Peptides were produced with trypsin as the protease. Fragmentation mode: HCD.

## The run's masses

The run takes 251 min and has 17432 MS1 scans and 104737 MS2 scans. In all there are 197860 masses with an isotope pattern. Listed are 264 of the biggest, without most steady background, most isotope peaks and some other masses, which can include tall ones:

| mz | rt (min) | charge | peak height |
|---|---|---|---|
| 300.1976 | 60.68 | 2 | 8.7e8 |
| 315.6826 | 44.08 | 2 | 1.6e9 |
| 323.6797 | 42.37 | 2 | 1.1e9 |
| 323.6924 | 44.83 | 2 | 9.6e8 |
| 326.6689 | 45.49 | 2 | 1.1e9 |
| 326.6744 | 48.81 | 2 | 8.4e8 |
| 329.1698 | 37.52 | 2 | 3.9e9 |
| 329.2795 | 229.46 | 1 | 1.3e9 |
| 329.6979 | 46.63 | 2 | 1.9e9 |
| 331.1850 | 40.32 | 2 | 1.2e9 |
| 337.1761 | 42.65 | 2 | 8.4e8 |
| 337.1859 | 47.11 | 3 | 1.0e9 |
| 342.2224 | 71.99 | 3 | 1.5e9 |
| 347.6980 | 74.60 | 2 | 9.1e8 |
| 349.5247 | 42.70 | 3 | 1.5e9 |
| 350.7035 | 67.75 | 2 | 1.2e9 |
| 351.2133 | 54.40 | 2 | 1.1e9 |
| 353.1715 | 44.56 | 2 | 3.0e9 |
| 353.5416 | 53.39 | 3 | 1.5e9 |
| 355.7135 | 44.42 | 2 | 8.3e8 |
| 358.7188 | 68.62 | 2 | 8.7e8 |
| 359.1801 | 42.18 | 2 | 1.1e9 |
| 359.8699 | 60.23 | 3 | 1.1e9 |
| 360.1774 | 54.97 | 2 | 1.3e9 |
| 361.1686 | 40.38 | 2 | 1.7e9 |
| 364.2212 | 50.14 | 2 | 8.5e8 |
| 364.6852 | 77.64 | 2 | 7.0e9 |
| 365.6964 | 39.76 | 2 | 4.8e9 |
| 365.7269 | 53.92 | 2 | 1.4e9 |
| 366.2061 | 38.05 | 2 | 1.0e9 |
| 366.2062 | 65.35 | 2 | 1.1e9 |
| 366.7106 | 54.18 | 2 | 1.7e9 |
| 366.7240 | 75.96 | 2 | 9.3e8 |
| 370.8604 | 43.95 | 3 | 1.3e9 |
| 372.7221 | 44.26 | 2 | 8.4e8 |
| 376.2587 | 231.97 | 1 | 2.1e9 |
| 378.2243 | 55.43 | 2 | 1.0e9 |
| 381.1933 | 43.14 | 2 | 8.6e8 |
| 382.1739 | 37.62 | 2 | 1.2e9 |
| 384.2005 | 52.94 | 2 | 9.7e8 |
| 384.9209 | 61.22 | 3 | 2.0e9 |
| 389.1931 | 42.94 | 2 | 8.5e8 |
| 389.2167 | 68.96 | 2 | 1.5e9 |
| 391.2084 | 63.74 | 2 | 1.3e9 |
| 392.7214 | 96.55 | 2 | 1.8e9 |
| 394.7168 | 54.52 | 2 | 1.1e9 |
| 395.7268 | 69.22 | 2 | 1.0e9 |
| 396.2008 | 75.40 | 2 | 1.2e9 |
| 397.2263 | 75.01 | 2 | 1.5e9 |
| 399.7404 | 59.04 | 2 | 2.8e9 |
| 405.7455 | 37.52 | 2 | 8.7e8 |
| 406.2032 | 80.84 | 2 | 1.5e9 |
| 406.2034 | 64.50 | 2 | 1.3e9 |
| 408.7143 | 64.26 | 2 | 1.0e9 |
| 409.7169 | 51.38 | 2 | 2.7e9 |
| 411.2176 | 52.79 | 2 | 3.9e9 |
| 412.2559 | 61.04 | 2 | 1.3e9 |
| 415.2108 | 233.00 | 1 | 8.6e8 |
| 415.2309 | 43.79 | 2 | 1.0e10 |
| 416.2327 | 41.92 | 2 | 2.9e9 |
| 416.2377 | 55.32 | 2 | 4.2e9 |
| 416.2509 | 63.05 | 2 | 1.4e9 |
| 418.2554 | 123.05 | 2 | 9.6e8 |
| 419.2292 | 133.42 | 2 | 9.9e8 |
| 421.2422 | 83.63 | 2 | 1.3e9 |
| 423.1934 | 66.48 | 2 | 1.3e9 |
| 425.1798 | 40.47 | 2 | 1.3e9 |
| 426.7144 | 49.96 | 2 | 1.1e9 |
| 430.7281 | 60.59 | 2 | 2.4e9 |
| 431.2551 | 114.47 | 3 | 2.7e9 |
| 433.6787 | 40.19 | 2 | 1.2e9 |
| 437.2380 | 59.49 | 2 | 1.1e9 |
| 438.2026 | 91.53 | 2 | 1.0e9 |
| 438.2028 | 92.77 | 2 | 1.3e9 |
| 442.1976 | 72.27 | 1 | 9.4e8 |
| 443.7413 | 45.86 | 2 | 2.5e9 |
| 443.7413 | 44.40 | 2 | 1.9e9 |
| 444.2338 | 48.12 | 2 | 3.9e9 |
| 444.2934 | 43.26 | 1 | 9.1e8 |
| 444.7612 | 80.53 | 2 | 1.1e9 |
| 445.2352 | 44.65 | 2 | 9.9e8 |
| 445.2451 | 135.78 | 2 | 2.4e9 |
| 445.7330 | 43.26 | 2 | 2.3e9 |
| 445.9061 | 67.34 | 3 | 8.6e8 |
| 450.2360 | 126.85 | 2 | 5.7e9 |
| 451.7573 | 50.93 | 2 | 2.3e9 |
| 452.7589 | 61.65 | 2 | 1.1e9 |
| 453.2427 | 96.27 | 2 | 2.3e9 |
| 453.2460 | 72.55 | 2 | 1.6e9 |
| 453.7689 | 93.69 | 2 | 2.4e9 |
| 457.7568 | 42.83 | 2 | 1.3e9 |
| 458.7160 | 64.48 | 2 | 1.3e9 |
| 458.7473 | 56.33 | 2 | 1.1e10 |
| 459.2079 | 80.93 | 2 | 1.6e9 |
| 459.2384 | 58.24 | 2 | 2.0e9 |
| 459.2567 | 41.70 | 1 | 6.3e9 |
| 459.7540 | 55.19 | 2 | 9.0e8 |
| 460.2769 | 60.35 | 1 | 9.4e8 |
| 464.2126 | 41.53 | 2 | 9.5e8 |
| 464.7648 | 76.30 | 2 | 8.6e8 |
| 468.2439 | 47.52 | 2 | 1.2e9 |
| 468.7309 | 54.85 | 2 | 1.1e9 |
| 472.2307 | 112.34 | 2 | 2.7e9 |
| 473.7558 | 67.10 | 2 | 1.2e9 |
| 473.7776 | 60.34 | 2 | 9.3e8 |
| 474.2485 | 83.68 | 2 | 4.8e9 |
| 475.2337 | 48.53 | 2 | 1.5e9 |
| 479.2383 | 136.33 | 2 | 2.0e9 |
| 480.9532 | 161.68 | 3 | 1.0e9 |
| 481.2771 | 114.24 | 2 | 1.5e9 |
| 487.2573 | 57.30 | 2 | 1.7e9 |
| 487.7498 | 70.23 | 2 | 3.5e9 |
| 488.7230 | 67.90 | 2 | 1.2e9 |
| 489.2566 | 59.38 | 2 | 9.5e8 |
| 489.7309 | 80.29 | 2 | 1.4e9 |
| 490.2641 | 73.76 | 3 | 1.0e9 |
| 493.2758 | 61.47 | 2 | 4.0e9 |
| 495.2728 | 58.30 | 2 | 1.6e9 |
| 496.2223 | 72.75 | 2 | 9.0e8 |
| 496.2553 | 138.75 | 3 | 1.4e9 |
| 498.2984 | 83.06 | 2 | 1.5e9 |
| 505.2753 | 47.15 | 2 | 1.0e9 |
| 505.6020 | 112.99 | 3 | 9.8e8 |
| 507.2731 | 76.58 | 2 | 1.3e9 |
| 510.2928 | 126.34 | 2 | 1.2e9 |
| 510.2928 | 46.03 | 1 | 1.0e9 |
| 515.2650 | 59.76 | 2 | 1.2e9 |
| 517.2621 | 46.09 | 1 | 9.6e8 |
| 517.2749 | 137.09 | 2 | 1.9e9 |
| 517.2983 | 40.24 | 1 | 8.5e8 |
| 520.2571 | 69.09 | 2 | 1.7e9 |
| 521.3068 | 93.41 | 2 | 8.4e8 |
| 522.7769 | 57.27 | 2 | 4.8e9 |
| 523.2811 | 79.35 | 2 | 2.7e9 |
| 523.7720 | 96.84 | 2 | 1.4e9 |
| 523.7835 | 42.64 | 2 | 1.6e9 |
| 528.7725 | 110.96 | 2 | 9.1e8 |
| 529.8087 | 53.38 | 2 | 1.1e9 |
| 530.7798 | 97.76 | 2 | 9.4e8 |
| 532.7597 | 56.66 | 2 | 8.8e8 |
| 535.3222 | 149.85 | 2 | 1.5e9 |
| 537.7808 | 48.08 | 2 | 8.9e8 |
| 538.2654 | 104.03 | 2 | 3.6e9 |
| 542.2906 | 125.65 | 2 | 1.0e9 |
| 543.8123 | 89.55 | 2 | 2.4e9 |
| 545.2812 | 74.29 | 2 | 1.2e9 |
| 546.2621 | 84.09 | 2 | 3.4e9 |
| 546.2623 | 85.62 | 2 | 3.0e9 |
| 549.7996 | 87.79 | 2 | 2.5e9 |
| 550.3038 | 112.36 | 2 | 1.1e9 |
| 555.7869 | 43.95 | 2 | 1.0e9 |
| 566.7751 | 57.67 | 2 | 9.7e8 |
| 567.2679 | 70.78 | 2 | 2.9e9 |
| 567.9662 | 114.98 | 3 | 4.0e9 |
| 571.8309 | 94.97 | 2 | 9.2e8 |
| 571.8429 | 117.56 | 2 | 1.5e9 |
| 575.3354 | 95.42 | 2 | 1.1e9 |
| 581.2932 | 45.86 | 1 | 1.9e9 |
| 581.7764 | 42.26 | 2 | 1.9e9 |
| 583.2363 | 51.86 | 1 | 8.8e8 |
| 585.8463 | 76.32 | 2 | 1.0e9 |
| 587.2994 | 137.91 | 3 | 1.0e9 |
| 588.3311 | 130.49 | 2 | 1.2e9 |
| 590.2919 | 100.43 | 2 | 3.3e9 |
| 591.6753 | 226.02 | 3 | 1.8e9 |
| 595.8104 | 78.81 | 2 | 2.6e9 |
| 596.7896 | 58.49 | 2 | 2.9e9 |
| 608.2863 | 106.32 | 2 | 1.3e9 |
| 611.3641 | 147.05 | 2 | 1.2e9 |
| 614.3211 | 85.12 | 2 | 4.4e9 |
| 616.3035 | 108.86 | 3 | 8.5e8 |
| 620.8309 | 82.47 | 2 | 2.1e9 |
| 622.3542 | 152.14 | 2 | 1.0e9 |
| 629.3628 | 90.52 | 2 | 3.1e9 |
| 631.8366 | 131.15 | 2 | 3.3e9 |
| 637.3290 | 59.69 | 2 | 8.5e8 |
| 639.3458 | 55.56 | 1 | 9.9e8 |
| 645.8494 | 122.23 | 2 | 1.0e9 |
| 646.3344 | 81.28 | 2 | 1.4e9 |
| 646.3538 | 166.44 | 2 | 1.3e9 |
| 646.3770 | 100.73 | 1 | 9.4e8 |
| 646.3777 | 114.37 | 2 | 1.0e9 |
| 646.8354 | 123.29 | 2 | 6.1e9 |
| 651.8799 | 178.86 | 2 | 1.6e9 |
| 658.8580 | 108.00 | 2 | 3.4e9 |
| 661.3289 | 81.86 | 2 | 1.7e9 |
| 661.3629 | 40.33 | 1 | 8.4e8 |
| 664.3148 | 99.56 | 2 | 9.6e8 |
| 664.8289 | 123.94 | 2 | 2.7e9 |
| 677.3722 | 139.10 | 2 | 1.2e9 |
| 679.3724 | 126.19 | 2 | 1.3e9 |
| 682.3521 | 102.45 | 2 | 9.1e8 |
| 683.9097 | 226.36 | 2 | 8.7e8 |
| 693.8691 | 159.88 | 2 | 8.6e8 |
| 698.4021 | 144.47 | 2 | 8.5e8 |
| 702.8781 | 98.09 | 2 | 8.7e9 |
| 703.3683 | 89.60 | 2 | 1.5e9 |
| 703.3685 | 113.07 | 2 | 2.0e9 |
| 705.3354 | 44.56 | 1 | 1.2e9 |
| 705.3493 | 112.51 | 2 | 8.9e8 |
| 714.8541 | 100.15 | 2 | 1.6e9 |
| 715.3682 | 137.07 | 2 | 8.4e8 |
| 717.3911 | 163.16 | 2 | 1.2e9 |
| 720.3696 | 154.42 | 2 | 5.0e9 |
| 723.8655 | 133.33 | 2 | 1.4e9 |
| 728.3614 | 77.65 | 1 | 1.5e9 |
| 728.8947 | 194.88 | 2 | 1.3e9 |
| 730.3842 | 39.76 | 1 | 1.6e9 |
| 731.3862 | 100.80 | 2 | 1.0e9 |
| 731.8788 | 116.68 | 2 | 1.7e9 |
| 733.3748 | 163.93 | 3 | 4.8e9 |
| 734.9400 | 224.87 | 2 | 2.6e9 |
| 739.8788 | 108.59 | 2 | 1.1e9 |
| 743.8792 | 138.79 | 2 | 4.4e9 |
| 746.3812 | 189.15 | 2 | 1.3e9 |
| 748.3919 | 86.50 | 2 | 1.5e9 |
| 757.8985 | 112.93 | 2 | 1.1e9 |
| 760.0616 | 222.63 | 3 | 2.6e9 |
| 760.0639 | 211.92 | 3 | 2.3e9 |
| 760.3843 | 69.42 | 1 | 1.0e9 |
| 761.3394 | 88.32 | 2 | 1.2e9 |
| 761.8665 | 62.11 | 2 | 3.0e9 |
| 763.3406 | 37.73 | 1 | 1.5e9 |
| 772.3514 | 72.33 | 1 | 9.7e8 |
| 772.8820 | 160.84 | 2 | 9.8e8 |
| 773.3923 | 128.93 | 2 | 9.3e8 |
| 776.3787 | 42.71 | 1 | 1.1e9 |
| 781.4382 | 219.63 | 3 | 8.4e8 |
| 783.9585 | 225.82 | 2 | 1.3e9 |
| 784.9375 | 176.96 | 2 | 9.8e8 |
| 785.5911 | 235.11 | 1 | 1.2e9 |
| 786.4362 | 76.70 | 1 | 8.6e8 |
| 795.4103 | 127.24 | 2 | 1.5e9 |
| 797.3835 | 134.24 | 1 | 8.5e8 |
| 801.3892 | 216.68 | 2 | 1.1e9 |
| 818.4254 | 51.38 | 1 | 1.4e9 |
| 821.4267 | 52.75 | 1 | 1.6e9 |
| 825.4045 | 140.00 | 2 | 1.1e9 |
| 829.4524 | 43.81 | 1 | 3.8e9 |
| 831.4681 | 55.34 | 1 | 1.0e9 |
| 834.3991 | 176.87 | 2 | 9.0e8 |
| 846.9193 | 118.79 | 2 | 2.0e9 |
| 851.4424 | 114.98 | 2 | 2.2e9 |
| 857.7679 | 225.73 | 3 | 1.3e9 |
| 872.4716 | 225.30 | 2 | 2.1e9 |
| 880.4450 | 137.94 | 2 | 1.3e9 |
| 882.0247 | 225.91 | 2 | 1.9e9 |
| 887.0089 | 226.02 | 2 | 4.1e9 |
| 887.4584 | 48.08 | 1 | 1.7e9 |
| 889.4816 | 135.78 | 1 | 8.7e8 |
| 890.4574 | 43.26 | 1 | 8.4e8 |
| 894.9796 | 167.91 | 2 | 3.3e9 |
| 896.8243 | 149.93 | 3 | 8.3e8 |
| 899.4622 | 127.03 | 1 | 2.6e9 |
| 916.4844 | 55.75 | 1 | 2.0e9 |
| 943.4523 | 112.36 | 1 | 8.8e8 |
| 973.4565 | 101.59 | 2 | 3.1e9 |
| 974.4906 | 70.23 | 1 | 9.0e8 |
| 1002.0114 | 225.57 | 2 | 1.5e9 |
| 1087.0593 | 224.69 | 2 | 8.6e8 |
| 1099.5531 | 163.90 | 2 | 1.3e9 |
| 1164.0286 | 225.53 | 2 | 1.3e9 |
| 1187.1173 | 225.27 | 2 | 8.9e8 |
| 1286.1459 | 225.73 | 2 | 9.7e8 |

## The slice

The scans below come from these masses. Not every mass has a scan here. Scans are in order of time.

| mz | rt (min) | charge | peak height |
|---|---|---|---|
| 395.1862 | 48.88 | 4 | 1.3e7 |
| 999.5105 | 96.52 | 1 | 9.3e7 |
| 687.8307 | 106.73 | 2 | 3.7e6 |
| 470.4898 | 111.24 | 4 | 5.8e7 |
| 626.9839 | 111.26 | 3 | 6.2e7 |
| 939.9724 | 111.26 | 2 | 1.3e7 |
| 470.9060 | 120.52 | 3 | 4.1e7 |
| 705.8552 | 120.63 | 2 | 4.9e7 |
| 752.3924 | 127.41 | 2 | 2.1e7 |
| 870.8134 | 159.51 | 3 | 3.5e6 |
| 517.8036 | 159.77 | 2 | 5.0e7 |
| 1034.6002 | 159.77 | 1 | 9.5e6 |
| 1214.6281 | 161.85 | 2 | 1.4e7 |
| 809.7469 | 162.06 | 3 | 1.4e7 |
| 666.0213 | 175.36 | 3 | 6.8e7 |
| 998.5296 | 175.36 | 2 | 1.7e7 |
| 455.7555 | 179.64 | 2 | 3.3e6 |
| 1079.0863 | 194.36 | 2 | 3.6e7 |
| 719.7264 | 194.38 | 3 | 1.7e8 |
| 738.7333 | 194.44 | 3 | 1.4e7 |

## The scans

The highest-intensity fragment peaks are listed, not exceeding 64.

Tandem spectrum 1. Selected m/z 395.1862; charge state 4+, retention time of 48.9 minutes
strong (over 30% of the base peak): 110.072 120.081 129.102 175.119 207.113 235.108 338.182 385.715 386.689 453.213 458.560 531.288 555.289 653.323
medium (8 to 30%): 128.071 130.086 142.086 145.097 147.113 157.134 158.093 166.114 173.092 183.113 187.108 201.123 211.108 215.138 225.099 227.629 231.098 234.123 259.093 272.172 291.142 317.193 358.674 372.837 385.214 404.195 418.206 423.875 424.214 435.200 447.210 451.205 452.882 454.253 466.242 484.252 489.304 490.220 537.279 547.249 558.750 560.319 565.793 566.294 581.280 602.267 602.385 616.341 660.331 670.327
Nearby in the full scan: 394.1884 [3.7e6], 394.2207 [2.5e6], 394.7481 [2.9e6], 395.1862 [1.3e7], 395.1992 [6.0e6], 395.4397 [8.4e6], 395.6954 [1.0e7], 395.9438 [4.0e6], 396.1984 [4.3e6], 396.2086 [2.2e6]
Fragment matches:
  175.119 y1 +R
  317.193 y3 +AA
  454.253 y4 +H
  227.629 y4²⁺
  670.327 y6 +SE
  404.195 y7²⁺ +H
  490.220 y9²⁺ +GD
  558.750 y10²⁺ +H
  372.837 y10³⁺
  602.267 y11²⁺ +S
  158.093 y1-NH3
  211.108 b2-NH3
  581.280 b5-H2O
  291.142 b5-H2O²⁺
  110.072 immonium H
  120.081 immonium F
ID: LNFSHGDHSEHAAR
How sure: 0.99

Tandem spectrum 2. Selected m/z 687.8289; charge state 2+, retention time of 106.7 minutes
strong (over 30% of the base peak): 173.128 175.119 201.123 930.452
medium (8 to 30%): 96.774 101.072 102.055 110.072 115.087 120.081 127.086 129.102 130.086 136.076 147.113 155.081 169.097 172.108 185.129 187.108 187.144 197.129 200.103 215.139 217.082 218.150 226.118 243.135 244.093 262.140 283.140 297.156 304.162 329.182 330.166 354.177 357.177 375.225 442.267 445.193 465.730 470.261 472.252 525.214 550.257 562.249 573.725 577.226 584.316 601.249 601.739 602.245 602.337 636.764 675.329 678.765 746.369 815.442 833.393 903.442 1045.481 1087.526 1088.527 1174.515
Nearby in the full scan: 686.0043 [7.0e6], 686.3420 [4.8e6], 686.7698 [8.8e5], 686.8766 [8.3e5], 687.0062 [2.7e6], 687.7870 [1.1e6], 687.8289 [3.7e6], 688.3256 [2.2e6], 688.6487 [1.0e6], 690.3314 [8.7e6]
Fragment matches:
  175.119 y1 +R
  304.162 y2 +E
  562.249 y4 +EE
  675.329 y5 +L
  746.369 y6 +A
  833.393 y7 +S
  930.452 y8 +P
  465.730 y8²⁺
  1045.481 y9 +D
  1174.515 y10 +E
  201.123 b2 +SL
  330.166 b3 +E
  445.193 b4 +D
  173.128 a2
  185.129 int AL
  215.139 int LE-CO
  243.135 int LE
  102.055 immonium E
ID: SLEDPSALEEER
How sure: 0.90

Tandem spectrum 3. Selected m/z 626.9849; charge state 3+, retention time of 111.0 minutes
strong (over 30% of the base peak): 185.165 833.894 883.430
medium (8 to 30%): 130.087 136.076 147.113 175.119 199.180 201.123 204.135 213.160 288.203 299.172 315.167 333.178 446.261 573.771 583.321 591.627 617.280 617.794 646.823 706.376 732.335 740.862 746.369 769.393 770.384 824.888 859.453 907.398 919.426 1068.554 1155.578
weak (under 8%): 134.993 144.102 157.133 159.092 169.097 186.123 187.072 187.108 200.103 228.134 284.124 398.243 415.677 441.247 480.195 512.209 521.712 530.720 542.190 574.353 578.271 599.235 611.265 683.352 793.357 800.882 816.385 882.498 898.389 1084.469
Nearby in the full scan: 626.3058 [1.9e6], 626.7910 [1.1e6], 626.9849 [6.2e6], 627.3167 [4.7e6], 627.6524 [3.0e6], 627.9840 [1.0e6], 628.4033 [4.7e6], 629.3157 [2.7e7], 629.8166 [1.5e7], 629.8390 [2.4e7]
Fragment matches:
  147.113 y1 +K
  204.135 y2 +G
  333.178 y3 +E
  446.261 y4 +L
  583.321 y5 +H
  769.393 y6 +W
  1068.554 y9 +GEI
  1155.578 y10 +S
  646.823 y11²⁺ +H
  740.862 y13²⁺ +ST
  833.894 y15²⁺ +GE
  883.430 y16²⁺ +V
  213.160 b2 +LV
  130.087 y1-NH3
  186.123 y2-H2O
  187.108 y2-NH3
  315.167 y3-H2O
  824.888 y15-H2O²⁺
  185.165 a2
  187.072 int GE
  159.092 immonium W
  770.384 y6 iso1
ID: LVGESTHSGEIWHLEGK
How sure: 0.99

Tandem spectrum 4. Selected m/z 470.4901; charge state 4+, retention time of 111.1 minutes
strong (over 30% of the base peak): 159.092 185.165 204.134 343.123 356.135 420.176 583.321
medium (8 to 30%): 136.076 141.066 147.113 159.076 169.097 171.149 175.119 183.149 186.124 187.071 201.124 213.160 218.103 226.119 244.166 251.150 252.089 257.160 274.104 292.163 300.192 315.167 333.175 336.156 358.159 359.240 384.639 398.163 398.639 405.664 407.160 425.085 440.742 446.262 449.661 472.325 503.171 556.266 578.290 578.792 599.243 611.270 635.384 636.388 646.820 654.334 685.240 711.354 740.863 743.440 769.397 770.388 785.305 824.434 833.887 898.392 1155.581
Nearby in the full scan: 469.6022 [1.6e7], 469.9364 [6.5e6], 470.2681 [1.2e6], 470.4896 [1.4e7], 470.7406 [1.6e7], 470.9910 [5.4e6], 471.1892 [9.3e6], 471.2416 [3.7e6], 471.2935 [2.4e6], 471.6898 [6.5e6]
The same neutral mass as scan 3, at another charge and at about the same time. Recurring here: scan 3's y3, y4, y5, y6, y10, y11²⁺, y13²⁺ and y15²⁺.
Fragment matches:
  147.113 y1 +K
  204.134 y2 +G
  333.175 y3 +E
  446.262 y4 +L
  583.321 y5 +H
  292.163 y5²⁺
  769.397 y6 +W
  1155.581 y10
  578.290 y10²⁺
  646.820 y11²⁺ +H
  740.863 y13²⁺ +ST
  833.887 y15²⁺ +GE
  556.266 y15³⁺
  213.160 b2 +LV
  186.124 y2-H2O
  315.167 y3-H2O
  185.165 a2
  274.104 int GES
  159.092 immonium W
  578.792 y10²⁺ iso1
  770.388 y6 iso1
ID: LVGESTHSGEIWHLEGK
How sure: 0.99

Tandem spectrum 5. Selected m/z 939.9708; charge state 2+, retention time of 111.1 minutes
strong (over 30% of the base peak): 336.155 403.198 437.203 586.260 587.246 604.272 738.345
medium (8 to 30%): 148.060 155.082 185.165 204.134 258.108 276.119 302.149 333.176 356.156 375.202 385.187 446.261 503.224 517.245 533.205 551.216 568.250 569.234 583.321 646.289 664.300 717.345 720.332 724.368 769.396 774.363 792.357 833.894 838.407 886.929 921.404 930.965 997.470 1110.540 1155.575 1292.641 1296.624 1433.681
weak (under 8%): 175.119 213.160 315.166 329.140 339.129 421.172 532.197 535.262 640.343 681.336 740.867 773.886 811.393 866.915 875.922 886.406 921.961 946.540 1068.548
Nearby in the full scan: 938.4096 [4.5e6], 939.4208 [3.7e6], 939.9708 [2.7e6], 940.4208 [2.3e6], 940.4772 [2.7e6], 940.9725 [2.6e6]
The same neutral mass as scan 4, in a different charge state and at about the same time. Shared peaks include scan 4's y2, y3, y4, y5, y6, y10, y13²⁺ and y15²⁺.
Fragment matches:
  204.134 y2 +GK
  333.176 y3 +E
  446.261 y4 +L
  583.321 y5 +H
  769.396 y6 +W
  1068.548 y9 +GEI
  1155.575 y10 +S
  1292.641 y11 +H
  740.867 y13²⁺ +ST
  833.894 y15²⁺ +GE
  213.160 b2 +LV
  724.368 b7
  811.393 b8 +S
  997.470 b10 +GE
  1110.540 b11 +I
  1296.624 b12 +W
  1433.681 b13 +H
  717.345 b13²⁺
  773.886 b14²⁺ +L
  838.407 b15²⁺ +E
  866.915 b16²⁺ +G
  315.166 y3-H2O
  185.165 a2
  930.965 precursor-H2O²⁺
ID: LVGESTHSGEIWHLEGK
How sure: 0.99

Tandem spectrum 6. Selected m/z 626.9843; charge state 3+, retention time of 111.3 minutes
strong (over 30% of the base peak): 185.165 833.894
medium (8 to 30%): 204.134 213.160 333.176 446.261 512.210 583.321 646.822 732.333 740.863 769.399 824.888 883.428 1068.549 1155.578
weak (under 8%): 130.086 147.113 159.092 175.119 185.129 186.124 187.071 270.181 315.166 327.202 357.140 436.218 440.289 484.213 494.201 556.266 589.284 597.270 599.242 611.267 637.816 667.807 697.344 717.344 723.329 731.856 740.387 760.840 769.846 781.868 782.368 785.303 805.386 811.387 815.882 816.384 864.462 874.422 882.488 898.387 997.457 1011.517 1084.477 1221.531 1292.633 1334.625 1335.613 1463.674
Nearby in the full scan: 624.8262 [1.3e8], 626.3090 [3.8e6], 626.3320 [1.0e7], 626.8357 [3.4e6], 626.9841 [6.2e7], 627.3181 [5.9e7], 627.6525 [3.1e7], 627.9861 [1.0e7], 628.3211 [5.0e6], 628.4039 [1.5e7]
The same neutral mass as scan 4, at another charge and at about the same time. The peaks in common include scan 4's y4, y5, y6, y10, y11²⁺, y13²⁺, y15²⁺ and y15³⁺.
Fragment matches:
  147.113 y1 +K
  204.134 y2 +G
  333.176 y3 +E
  446.261 y4 +L
  583.321 y5 +H
  769.399 y6 +W
  882.488 y7 +I
  1011.517 y8 +E
  1068.549 y9 +G
  1155.578 y10 +S
  1292.633 y11 +H
  646.822 y11²⁺
  697.344 y12²⁺ +T
  740.863 y13²⁺ +S
  805.386 y14²⁺ +E
  833.894 y15²⁺ +G
  556.266 y15³⁺
  883.428 y16²⁺ +V
  589.284 y16³⁺
  213.160 b2 +LV
  270.181 b3 +G
  811.387 b8
  997.457 b10 +GE
  717.344 b13²⁺ +IWH
  130.086 y1-NH3
  186.124 y2-H2O
  315.166 y3-H2O
  637.816 y11-H2O²⁺
  731.856 y13-H2O²⁺
  824.888 y15-H2O²⁺
  874.422 y16-H2O²⁺
  185.165 a2
  187.071 int GE
  159.092 immonium W
ID: LVGESTHSGEIWHLEGK
How sure: 0.99

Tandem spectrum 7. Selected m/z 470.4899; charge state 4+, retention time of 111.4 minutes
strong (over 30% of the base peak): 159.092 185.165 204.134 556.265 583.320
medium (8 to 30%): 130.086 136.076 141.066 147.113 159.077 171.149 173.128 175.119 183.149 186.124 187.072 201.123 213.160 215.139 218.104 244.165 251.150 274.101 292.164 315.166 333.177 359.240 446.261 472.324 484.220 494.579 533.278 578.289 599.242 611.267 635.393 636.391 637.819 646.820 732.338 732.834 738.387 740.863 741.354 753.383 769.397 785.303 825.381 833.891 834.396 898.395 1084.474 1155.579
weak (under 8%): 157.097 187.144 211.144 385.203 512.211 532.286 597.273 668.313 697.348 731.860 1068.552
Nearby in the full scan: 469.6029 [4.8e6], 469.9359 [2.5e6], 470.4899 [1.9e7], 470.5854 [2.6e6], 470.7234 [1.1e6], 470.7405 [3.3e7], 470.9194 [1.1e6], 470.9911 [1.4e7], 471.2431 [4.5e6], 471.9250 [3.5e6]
The same neutral mass as scan 6, at another charge and at about the same time. The peaks in common include scan 6's y6, y9, y10, y11²⁺, y12²⁺, y13²⁺, y15²⁺ and y15³⁺.
Fragment matches:
  147.113 y1 +K
  204.134 y2 +G
  333.177 y3 +E
  446.261 y4 +L
  583.320 y5 +H
  292.164 y5²⁺
  769.397 y6 +W
  385.203 y6²⁺
  1068.552 y9 +GEI
  1155.579 y10 +S
  578.289 y10²⁺
  646.820 y11²⁺ +H
  697.348 y12²⁺ +T
  740.863 y13²⁺ +S
  833.891 y15²⁺ +GE
  556.265 y15³⁺
  213.160 b2 +LV
  130.086 y1-NH3
  186.124 y2-H2O
  315.166 y3-H2O
  637.819 y11-H2O²⁺
  731.860 y13-H2O²⁺
  825.381 y15-NH3²⁺
  185.165 a2
  157.097 int VG
  159.077 int GE-CO
  187.072 int GE
  251.150 int HL
  274.101 int GES
  159.092 immonium W
  741.354 y13²⁺ iso1
  834.396 y15²⁺ iso1
ID: LVGESTHSGEIWHLEGK
How sure: 0.99

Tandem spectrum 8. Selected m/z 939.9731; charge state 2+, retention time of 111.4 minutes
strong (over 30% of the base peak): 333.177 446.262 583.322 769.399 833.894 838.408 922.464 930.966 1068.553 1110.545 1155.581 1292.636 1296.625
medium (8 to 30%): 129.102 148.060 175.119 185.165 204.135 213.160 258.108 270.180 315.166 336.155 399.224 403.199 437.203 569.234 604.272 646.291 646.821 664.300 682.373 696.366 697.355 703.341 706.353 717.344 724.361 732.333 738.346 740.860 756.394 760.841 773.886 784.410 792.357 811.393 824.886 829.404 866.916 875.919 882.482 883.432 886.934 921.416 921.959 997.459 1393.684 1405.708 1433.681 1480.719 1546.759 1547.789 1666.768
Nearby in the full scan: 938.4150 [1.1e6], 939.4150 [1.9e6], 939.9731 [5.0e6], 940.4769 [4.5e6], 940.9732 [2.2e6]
The same neutral mass as scan 4, at another charge and at about the same time. Shared peaks include scan 4's y3, y4, y5, y6, y10, y11²⁺, y13²⁺ and y15²⁺.
Fragment matches:
  204.135 y2 +GK
  333.177 y3 +E
  446.262 y4 +L
  583.322 y5 +H
  769.399 y6 +W
  882.482 y7 +I
  1068.553 y9 +GE
  1155.581 y10 +S
  1292.636 y11 +H
  646.821 y11²⁺
  1393.684 y12 +T
  1480.719 y13 +S
  740.860 y13²⁺
  1666.768 y15 +GE
  833.894 y15²⁺
  883.432 y16²⁺ +V
  213.160 b2 +LV
  270.180 b3 +G
  399.224 b4 +E
  724.361 b7 +STH
  811.393 b8 +S
  997.459 b10 +GE
  1110.545 b11 +I
  1296.625 b12 +W
  1433.681 b13 +H
  717.344 b13²⁺
  1546.759 b14 +L
  773.886 b14²⁺
  838.408 b15²⁺ +E
  866.916 b16²⁺ +G
  129.102 y1-H2O
  315.166 y3-H2O
  824.886 y15-H2O²⁺
  706.353 b7-H2O
  829.404 b15-H2O²⁺
  185.165 a2
  696.366 a7
  930.966 precursor-H2O²⁺
ID: LVGESTHSGEIWHLEGK
How sure: 0.99

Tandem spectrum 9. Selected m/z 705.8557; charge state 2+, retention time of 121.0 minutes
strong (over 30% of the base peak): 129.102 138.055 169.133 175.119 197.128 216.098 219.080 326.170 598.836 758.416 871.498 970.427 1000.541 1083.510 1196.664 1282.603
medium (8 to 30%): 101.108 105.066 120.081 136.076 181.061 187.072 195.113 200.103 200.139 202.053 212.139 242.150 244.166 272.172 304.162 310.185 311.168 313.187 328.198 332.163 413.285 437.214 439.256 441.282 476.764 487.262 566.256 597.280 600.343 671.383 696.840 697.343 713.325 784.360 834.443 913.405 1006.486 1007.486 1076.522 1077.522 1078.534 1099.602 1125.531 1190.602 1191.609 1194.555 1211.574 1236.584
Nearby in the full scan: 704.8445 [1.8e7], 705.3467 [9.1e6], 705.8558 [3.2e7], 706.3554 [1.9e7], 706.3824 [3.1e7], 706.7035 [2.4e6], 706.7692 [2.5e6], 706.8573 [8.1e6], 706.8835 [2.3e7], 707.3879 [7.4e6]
Fragment matches:
  175.119 y1 +R
  437.214 y3 +FD
  566.256 y4 +E
  713.325 y5 +F
  784.360 y6 +A
  913.405 y7 +E
  970.427 y8 +G
  1083.510 y9 +L
  1211.574 y10 +Q
  1282.603 y11 +A
  200.139 b2 +KA
  328.198 b3 +Q
  441.282 b4 +L
  1236.584 b11
  597.280 y10-H2O²⁺
  310.185 b3-H2O
  311.168 b3-NH3
  101.108 a1
  413.285 a4
  697.343 precursor-NH3²⁺
  313.187 int AQL
  120.081 immonium F
ID: KAQLGEAFEFDR
How sure: 0.99

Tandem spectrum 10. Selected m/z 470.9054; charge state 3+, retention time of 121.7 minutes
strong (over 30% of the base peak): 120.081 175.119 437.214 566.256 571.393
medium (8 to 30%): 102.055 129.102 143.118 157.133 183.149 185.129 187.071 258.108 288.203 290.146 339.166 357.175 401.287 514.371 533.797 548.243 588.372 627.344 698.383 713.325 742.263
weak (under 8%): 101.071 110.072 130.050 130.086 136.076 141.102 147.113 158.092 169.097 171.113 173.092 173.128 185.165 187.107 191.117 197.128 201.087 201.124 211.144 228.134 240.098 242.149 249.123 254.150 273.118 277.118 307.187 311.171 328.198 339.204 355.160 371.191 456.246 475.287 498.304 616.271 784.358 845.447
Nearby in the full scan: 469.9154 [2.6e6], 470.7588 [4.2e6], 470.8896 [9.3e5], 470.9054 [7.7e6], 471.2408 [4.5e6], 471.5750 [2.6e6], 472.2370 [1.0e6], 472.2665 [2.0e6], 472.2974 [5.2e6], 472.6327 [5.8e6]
The same neutral mass as scan 9, in a different charge state. The peaks in common include scan 9's b3, y1, y3, y4, y5 and y6.
Fragment matches:
  175.119 y1 +R
  290.146 y2 +D
  437.214 y3 +F
  566.256 y4 +E
  713.325 y5 +F
  784.358 y6 +A
  328.198 b3 +KAQ
  498.304 b5 +LG
  627.344 b6 +E
  698.383 b7 +A
  845.447 b8 +F
  158.092 y1-NH3
  273.118 y2-NH3
  548.243 y4-H2O
  311.171 b3-NH3
  143.118 int LG-CO
  171.113 int LG
  173.092 int EA-CO
  187.071 int GE
  201.087 int EA
  240.098 int GEA-H2O
  242.149 int QL
  249.123 int FE-CO
  258.108 int GEA
  277.118 int FE
  371.191 int LGEA
  101.071 immonium Q
  102.055 immonium E
  120.081 immonium F
ID: KAQLGEAFEFDR
How sure: 0.99

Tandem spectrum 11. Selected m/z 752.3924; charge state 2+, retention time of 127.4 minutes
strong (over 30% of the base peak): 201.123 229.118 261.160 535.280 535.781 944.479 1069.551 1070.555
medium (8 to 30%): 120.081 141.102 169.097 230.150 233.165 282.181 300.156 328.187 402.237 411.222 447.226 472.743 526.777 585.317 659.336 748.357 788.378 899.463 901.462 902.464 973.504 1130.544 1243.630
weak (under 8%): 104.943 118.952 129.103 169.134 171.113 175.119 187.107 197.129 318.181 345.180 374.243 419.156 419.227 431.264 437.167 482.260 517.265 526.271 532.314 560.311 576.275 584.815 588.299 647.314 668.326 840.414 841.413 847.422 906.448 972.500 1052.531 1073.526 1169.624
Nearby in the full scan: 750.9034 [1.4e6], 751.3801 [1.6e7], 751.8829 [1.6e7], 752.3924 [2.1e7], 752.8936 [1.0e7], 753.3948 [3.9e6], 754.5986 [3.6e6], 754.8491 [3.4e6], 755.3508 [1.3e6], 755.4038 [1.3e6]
Fragment matches:
  175.119 y1 +R
  447.226 y4 +SAN
  576.275 y5 +E
  647.314 y6 +A
  748.357 y7 +T
  847.422 y8 +V
  944.479 y9 +P
  472.743 y9²⁺
  1073.526 y10 +E
  1130.544 y11 +G
  1243.630 y12 +L
  261.160 b2 +IF
  374.243 b3 +L
  431.264 b4 +G
  560.311 b5 +E
  233.165 a2
  532.314 a5
  300.156 int LGE
  318.181 int FLG
  120.081 immonium F
ID: IFLGEPVTAESANR
How sure: 0.99

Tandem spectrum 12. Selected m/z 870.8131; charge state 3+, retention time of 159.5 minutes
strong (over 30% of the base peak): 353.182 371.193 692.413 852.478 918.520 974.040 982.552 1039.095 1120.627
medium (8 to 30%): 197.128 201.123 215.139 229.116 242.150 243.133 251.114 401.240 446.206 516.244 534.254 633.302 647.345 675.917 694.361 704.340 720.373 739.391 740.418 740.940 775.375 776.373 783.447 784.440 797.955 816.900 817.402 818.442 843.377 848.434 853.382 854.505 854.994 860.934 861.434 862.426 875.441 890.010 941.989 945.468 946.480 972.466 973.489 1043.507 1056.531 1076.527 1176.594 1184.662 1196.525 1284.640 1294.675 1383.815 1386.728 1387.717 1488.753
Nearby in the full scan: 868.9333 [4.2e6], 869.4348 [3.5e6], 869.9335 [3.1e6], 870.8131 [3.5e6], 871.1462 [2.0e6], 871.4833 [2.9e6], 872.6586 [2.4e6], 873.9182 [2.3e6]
Fragment matches:
  675.917 y13²⁺
  740.418 y14²⁺ +E
  797.955 y15²⁺ +D
  854.505 y16²⁺ +I
  890.010 y17²⁺ +A
  918.520 y18²⁺ +G
  982.552 y19²⁺ +Q
  1039.095 y20²⁺ +L
  1120.627 y21²⁺ +Y
  1184.662 y22²⁺ +Q
  243.133 b2 +EL
  371.193 b3 +Q
  534.254 b4 +Y
  647.345 b5 +L
  775.375 b6 +Q
  974.040 y19-NH3²⁺
  353.182 b3-H2O
  516.244 b4-H2O
  946.480 b16-NH3²⁺
  215.139 a2
  201.123 int ID-CO
  229.116 int ID
  242.150 int LQ
  854.994 y16²⁺ iso1
ID: ELQYLQGAIDEPK(+57.02)RPLAAIVGGSK
How sure: 0.30

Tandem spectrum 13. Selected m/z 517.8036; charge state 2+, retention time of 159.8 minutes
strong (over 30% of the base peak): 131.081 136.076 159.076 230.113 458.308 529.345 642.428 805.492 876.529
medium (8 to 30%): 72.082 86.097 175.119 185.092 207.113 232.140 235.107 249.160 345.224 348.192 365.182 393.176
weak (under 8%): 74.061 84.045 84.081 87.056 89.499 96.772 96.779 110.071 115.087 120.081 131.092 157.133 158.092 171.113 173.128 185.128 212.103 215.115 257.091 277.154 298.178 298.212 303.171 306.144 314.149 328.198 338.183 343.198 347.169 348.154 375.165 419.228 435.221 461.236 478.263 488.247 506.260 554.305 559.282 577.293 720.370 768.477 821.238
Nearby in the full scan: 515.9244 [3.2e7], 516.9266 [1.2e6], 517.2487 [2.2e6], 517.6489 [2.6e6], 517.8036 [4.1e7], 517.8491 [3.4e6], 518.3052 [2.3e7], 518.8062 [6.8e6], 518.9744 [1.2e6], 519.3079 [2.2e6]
Fragment matches:
  175.119 y1 +R
  232.140 y2 +G
  345.224 y3 +L
  458.308 y4 +L
  529.345 y5 +A
  235.107 b2 +SF
  348.192 b3 +L
  419.228 b4 +A
  506.260 b5 +S
  577.293 b6 +A
  158.092 y1-NH3
  215.115 y2-NH3
  328.198 y3-NH3
  488.247 b5-H2O
  559.282 b6-H2O
  207.113 a2
  478.263 a5
  212.103 int ASA-H2O
  230.113 int ASA
  298.212 int ALL
  343.198 int LASA
  86.097 immonium L/I
  120.081 immonium F
ID: SFLASALLGR
How sure: 0.99

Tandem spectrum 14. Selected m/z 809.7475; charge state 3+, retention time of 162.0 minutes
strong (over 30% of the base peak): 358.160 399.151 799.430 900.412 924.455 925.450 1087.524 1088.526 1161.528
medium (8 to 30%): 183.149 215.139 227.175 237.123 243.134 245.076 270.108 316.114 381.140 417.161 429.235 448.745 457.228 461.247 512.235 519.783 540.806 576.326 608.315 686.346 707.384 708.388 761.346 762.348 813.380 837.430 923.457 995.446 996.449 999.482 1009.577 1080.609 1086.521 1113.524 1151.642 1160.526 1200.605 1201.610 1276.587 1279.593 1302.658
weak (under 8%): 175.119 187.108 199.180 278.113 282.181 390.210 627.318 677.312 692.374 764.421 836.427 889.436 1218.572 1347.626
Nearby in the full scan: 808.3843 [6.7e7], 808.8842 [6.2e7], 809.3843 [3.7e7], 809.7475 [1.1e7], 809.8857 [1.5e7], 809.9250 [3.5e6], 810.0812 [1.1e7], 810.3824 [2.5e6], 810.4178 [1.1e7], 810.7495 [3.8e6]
Fragment matches:
  627.318 y5
  813.380 y7 +GE
  900.412 y8 +S
  999.482 y9 +V
  1113.524 y10 +N
  1276.587 y11 +Y
  1347.626 y12 +A
  686.346 b6
  799.430 b7 +L
  448.745 b8²⁺ +P
  1009.577 b9 +I
  1080.609 b10 +A
  540.806 b10²⁺
  1151.642 b11 +A
  576.326 b11²⁺
  282.181 int PIA
ID: LRGETELPIAAYNVSGEYAM(+15.99)VK
How sure: 0.99
Looks chimeric with: EDATIYSEVFATNR, 2+, precursor 808.38. Ions: y1 175.119, b2 245.076, b3 316.114, y3 390.210, b4 417.161, y4 461.247, y5 608.315, y6 707.384, y7 836.427, y8 923.457, y9 1086.521

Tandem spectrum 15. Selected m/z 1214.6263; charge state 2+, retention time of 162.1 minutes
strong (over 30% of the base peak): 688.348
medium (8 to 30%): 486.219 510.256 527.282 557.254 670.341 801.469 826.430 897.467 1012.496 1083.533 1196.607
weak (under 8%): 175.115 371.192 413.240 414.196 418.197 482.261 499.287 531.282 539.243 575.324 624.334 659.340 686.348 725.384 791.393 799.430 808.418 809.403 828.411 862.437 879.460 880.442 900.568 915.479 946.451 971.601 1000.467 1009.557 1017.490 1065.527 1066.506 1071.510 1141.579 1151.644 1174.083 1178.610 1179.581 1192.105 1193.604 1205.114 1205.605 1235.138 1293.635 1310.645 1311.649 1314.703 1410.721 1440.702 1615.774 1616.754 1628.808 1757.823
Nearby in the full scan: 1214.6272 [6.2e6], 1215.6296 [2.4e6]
Fragment matches:
  1628.808 y15
  686.348 b6
  799.430 b7 +L
  1009.557 b9 +PI
  1151.644 b11 +AA
  1314.703 b12 +Y
  862.437 y16-H2O²⁺
  879.460 b8-NH3
  1410.721 b13-H2O
  1205.114 precursor-H2O²⁺
  1205.605 precursor-NH3²⁺
ID: LRGETELPIAAYNVSGEYAM(+15.99)VK as its M+1 isotope
How sure: 0.60

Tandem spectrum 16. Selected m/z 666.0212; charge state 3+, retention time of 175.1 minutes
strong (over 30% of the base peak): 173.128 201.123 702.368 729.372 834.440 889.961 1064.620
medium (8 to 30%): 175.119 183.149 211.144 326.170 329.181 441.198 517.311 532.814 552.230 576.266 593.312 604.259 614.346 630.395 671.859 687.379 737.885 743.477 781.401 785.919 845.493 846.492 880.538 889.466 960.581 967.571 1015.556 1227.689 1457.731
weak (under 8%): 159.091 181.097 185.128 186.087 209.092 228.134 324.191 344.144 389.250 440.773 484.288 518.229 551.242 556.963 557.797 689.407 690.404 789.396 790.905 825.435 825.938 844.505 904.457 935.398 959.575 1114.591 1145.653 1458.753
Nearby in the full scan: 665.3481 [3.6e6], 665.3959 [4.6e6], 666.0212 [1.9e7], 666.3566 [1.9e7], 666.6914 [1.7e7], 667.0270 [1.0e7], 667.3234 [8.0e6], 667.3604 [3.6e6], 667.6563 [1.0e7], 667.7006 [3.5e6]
Fragment matches:
  175.119 y1 +R
  389.250 y3 +TL
  517.311 y4 +Q
  630.395 y5 +L
  743.477 y6 +L
  880.538 y7 +H
  440.773 y7²⁺
  967.571 y8 +S
  484.288 y8²⁺
  1064.620 y9 +P
  532.814 y9²⁺
  1227.689 y10 +Y
  614.346 y10²⁺
  671.859 y11²⁺ +D
  1457.731 y12 +D
  729.372 y12²⁺
  785.919 y13²⁺ +I
  834.440 y14²⁺ +P
  201.123 b2 +TV
  329.181 b3 +Q
  825.435 y14-H2O²⁺
  889.466 y15-H2O²⁺
  889.961 y15-NH3²⁺
  173.128 a2
  183.149 int PI-CO
  211.144 int PI
  228.134 int VQ
  326.170 int PID
  344.144 int IDD
  441.198 int PIDD
  604.259 int PIDDY
  825.938 y14-H2O²⁺ iso1
  1458.753 y12 iso1
ID: TVQPIDDYPSHLLQTLR
How sure: 0.99

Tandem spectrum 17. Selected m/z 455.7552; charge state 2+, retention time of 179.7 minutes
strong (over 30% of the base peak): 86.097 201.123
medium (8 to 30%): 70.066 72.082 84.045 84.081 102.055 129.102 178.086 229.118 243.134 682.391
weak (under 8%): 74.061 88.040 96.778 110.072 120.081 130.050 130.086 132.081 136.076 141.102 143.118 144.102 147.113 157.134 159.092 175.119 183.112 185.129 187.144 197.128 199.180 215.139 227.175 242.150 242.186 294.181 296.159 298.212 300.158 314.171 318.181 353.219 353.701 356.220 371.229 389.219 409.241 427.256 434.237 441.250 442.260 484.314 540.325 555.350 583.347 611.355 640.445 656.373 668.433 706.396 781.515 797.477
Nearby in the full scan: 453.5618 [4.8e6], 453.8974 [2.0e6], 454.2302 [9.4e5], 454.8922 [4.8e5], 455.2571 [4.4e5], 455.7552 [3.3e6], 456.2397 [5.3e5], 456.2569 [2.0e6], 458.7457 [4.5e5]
Fragment matches:
  147.113 y1 +K
  294.181 y2 +F
  441.250 y3 +F
  611.355 y5 +AV
  682.391 y6 +A
  229.118 b2 +DL
  300.158 b3 +A
  129.102 y1-H2O
  130.086 y1-NH3
  88.040 a1
  201.123 a2
  157.134 int LA-CO
  185.129 int LA
  242.150 int AAV
  318.181 int AVF
  389.219 int AAVF
  72.082 immonium V
  84.081 immonium K-NH3
  86.097 immonium L/I
  120.081 immonium F
  442.260 y3 iso1
ID: DLAAVFFK
How sure: 0.99

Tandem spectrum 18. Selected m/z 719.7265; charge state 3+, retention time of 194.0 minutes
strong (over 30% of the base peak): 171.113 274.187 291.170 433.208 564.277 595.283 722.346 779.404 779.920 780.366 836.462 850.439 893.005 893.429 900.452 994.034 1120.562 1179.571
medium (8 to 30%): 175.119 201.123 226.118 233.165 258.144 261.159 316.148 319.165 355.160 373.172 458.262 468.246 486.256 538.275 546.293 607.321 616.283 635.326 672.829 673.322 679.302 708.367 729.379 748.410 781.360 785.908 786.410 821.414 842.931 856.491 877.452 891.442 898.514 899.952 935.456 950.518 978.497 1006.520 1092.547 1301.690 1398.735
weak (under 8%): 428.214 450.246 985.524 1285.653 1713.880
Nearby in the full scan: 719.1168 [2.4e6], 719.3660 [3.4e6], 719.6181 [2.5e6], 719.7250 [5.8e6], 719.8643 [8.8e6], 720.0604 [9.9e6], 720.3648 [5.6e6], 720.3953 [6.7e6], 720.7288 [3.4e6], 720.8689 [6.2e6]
Fragment matches:
  175.119 y1 +R
  274.187 y2 +V
  607.321 y5 +FAD
  722.346 y6 +D
  821.414 y7 +V
  935.456 y8 +N
  1301.690 y12
  779.920 y14²⁺ +TR
  836.462 y15²⁺ +I
  893.005 y16²⁺ +I
  950.518 y17²⁺ +D
  994.034 y18²⁺ +S
  171.113 b2 +GI
  258.144 b3 +S
  373.172 b4 +D
  486.256 b5 +I
  856.491 b8 +ITR
  985.524 y18-NH3²⁺
  355.160 b4-H2O
  458.262 a5
  201.123 int IS
  316.148 int ISD
  428.214 int VNVD
  433.208 int VDFA
ID: GISDIITRPGLVNVDFADVR
How sure: 0.99

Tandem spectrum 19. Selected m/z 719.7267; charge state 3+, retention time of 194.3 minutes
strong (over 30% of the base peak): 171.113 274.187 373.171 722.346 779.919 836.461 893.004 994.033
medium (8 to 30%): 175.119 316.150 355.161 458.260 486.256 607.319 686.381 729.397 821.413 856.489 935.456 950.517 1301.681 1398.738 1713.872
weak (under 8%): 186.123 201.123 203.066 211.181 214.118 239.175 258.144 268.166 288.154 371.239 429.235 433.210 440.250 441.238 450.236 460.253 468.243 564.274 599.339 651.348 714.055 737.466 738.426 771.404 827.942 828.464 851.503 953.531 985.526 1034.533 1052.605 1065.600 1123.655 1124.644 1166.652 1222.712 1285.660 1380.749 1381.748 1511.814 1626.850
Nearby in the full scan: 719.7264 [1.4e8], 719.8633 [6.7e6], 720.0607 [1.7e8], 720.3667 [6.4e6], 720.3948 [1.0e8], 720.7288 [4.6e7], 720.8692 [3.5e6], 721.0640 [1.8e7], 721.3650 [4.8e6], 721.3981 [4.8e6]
The same precursor as scan 18 and at about the same time. Recurring here: scan 18's y7, y8, y12, y14²⁺, y15²⁺, y16²⁺, y17²⁺ and y18²⁺.
Fragment matches:
  175.119 y1 +R
  274.187 y2 +V
  460.253 y4 +AD
  607.319 y5 +F
  722.346 y6 +D
  821.413 y7 +V
  935.456 y8 +N
  1034.533 y9 +V
  1301.681 y12 +PGL
  651.348 y12²⁺
  729.397 y13²⁺ +R
  779.919 y14²⁺ +T
  836.461 y15²⁺ +I
  893.004 y16²⁺ +I
  950.517 y17²⁺ +D
  994.033 y18²⁺ +S
  171.113 b2 +GI
  258.144 b3 +S
  373.171 b4 +D
  486.256 b5 +I
  599.339 b6 +I
  856.489 b8 +TR
  1123.655 b11 +PGL
  1222.712 b12 +V
  771.404 y14-NH3²⁺
  827.942 y15-NH3²⁺
  985.526 y18-NH3²⁺
  355.161 b4-H2O
  458.260 a5
  714.055 precursor-NH3³⁺
  186.123 int VN-CO
  201.123 int IS
  203.066 int SD
  214.118 int VN
  268.166 int PGL
  316.150 int ISD
  371.239 int ITR
  429.235 int ISDI
  433.210 int VDFA
  1124.644 b11 iso1
ID: GISDIITRPGLVNVDFADVR
How sure: 0.99

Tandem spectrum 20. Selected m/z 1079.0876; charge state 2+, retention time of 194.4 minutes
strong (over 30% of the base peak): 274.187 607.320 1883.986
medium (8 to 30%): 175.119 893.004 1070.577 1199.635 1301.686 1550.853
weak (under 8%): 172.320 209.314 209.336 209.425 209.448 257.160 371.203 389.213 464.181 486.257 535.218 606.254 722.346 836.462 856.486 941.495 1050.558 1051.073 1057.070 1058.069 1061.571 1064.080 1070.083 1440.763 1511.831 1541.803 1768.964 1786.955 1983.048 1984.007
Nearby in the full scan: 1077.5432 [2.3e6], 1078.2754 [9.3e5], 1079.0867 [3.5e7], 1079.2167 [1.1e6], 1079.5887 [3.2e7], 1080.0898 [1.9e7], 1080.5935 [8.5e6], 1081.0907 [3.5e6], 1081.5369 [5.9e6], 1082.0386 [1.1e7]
Same neutral mass as scan 19, in a different charge state and at about the same time. The peaks in common include that scan's b8, y1, y2, y5, y6, y12, y15²⁺ and y16²⁺.
Fragment matches:
  175.119 y1 +R
  274.187 y2 +V
  389.213 y3 +D
  607.320 y5 +FA
  722.346 y6 +D
  1301.686 y12
  836.462 y15²⁺ +ITR
  893.004 y16²⁺ +I
  486.257 b5
  856.486 b8 +ITR
  1550.853 b15
  1768.964 b17 +FA
  1883.986 b18 +D
  1983.048 b19 +V
  257.160 y2-NH3
  371.203 y3-H2O
  1440.763 y13-NH3
  1541.803 y14-NH3
  1070.083 precursor-H2O²⁺
  1070.577 precursor-NH3²⁺
ID: GISDIITRPGLVNVDFADVR
How sure: 0.90

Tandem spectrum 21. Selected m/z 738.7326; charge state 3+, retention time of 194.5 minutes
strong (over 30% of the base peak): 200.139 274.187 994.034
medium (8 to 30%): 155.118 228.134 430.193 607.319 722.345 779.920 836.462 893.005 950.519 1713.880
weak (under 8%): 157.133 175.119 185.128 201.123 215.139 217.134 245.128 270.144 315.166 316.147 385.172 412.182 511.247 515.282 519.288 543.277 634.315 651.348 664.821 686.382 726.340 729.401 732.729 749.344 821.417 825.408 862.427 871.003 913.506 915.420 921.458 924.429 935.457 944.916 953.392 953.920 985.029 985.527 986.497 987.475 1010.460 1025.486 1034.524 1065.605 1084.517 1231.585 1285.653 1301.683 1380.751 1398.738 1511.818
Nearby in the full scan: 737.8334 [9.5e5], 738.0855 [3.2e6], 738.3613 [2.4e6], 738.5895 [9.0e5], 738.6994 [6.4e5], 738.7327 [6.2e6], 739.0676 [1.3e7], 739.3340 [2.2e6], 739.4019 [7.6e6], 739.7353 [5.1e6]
Relative to scan 20, the neutral mass is about 57.02 Da heavier. The peaks in common include that scan's y1, y2, y5, y6, y12, y15²⁺ and y16²⁺. Shifted by that mass: scan 20's b5 to 543.277, b8 to 913.506.
Fragment matches:
  175.119 y1 +R
  274.187 y2 +V
  607.319 y5 +FAD
  722.345 y6 +D
  821.417 y7 +V
  935.457 y8 +N
  1034.524 y9 +V
  1301.683 y12 +PGL
  651.348 y12²⁺
  729.401 y13²⁺ +R
  779.920 y14²⁺ +T
  836.462 y15²⁺ +I
  893.005 y16²⁺ +I
  950.519 y17²⁺ +D
  994.034 y18²⁺ +S
  228.134 b2 +(+57.02)-GI
  315.166 b3 +S
  430.193 b4 +D
  543.277 b5 +I
  913.506 b8 +ITR
  985.029 y18-H2O²⁺
  985.527 y18-NH3²⁺
  412.182 b4-H2O
  200.139 a2
  515.282 a5
  732.729 precursor-H2O³⁺
  201.123 int IS
  215.139 int IT
  316.147 int ISD
ID: (+57.02)-GISDIITRPGLVNVDFADVR
How sure: 0.70

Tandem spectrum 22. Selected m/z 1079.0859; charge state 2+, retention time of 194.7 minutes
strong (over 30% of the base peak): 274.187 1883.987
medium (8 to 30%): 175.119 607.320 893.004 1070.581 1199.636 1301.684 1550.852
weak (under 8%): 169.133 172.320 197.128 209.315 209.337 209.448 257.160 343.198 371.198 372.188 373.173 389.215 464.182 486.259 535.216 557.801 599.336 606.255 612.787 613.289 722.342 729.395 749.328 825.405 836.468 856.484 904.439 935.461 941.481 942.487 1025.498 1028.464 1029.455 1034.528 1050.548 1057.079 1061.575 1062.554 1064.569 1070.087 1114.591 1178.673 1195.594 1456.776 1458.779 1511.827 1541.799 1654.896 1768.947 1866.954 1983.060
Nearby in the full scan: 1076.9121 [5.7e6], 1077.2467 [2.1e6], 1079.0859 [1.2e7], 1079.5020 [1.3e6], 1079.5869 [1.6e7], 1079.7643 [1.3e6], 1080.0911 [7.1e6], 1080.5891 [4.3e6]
Same neutral mass as scan 18, in a different charge state. Shared peaks include scan 18's y1, y2, y5, y6, y8, y12, y15²⁺ and y16²⁺.
Fragment matches:
  175.119 y1 +R
  274.187 y2 +V
  389.215 y3 +D
  607.320 y5 +FA
  722.342 y6 +D
  935.461 y8 +NV
  1034.528 y9 +V
  1301.684 y12 +PGL
  729.395 y13²⁺ +R
  836.468 y15²⁺ +IT
  893.004 y16²⁺ +I
  373.173 b4
  486.259 b5 +I
  599.336 b6 +I
  856.484 b8 +TR
  1550.852 b15
  1768.947 b17 +FA
  1883.987 b18 +D
  942.487 b18²⁺
  1983.060 b19 +V
  257.160 y2-NH3
  371.198 y3-H2O
  372.188 y3-NH3
  1541.799 y14-NH3
  1654.896 y15-NH3
  1866.954 b18-NH3
  1070.087 precursor-H2O²⁺
  1070.581 precursor-NH3²⁺
ID: GISDIITRPGLVNVDFADVR
How sure: 0.99

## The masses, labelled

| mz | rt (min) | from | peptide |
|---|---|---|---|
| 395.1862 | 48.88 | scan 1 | LNFSHGDHSEHAAR |
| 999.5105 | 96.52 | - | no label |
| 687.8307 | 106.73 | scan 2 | SLEDPSALEEER |
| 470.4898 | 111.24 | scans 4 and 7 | LVGESTHSGEIWHLEGK |
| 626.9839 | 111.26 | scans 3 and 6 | LVGESTHSGEIWHLEGK |
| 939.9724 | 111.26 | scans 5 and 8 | LVGESTHSGEIWHLEGK |
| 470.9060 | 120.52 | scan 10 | KAQLGEAFEFDR |
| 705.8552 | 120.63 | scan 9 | KAQLGEAFEFDR |
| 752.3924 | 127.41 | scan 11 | IFLGEPVTAESANR |
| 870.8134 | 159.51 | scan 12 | ELQYLQGAIDEPK(+57.02)RPLAAIVGGSK (only a guess) |
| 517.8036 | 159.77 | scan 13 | SFLASALLGR |
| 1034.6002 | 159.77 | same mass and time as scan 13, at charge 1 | SFLASALLGR |
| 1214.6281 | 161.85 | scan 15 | LRGETELPIAAYNVSGEYAM(+15.99)VK as its M+1 isotope (uncertain) |
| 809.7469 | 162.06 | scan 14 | LRGETELPIAAYNVSGEYAM(+15.99)VK |
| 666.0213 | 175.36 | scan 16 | TVQPIDDYPSHLLQTLR |
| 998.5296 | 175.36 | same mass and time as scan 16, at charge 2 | TVQPIDDYPSHLLQTLR |
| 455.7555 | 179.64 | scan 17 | DLAAVFFK |
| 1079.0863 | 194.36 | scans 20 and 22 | GISDIITRPGLVNVDFADVR |
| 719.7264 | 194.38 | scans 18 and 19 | GISDIITRPGLVNVDFADVR |
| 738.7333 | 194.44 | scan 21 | (+57.02)-GISDIITRPGLVNVDFADVR (uncertain) |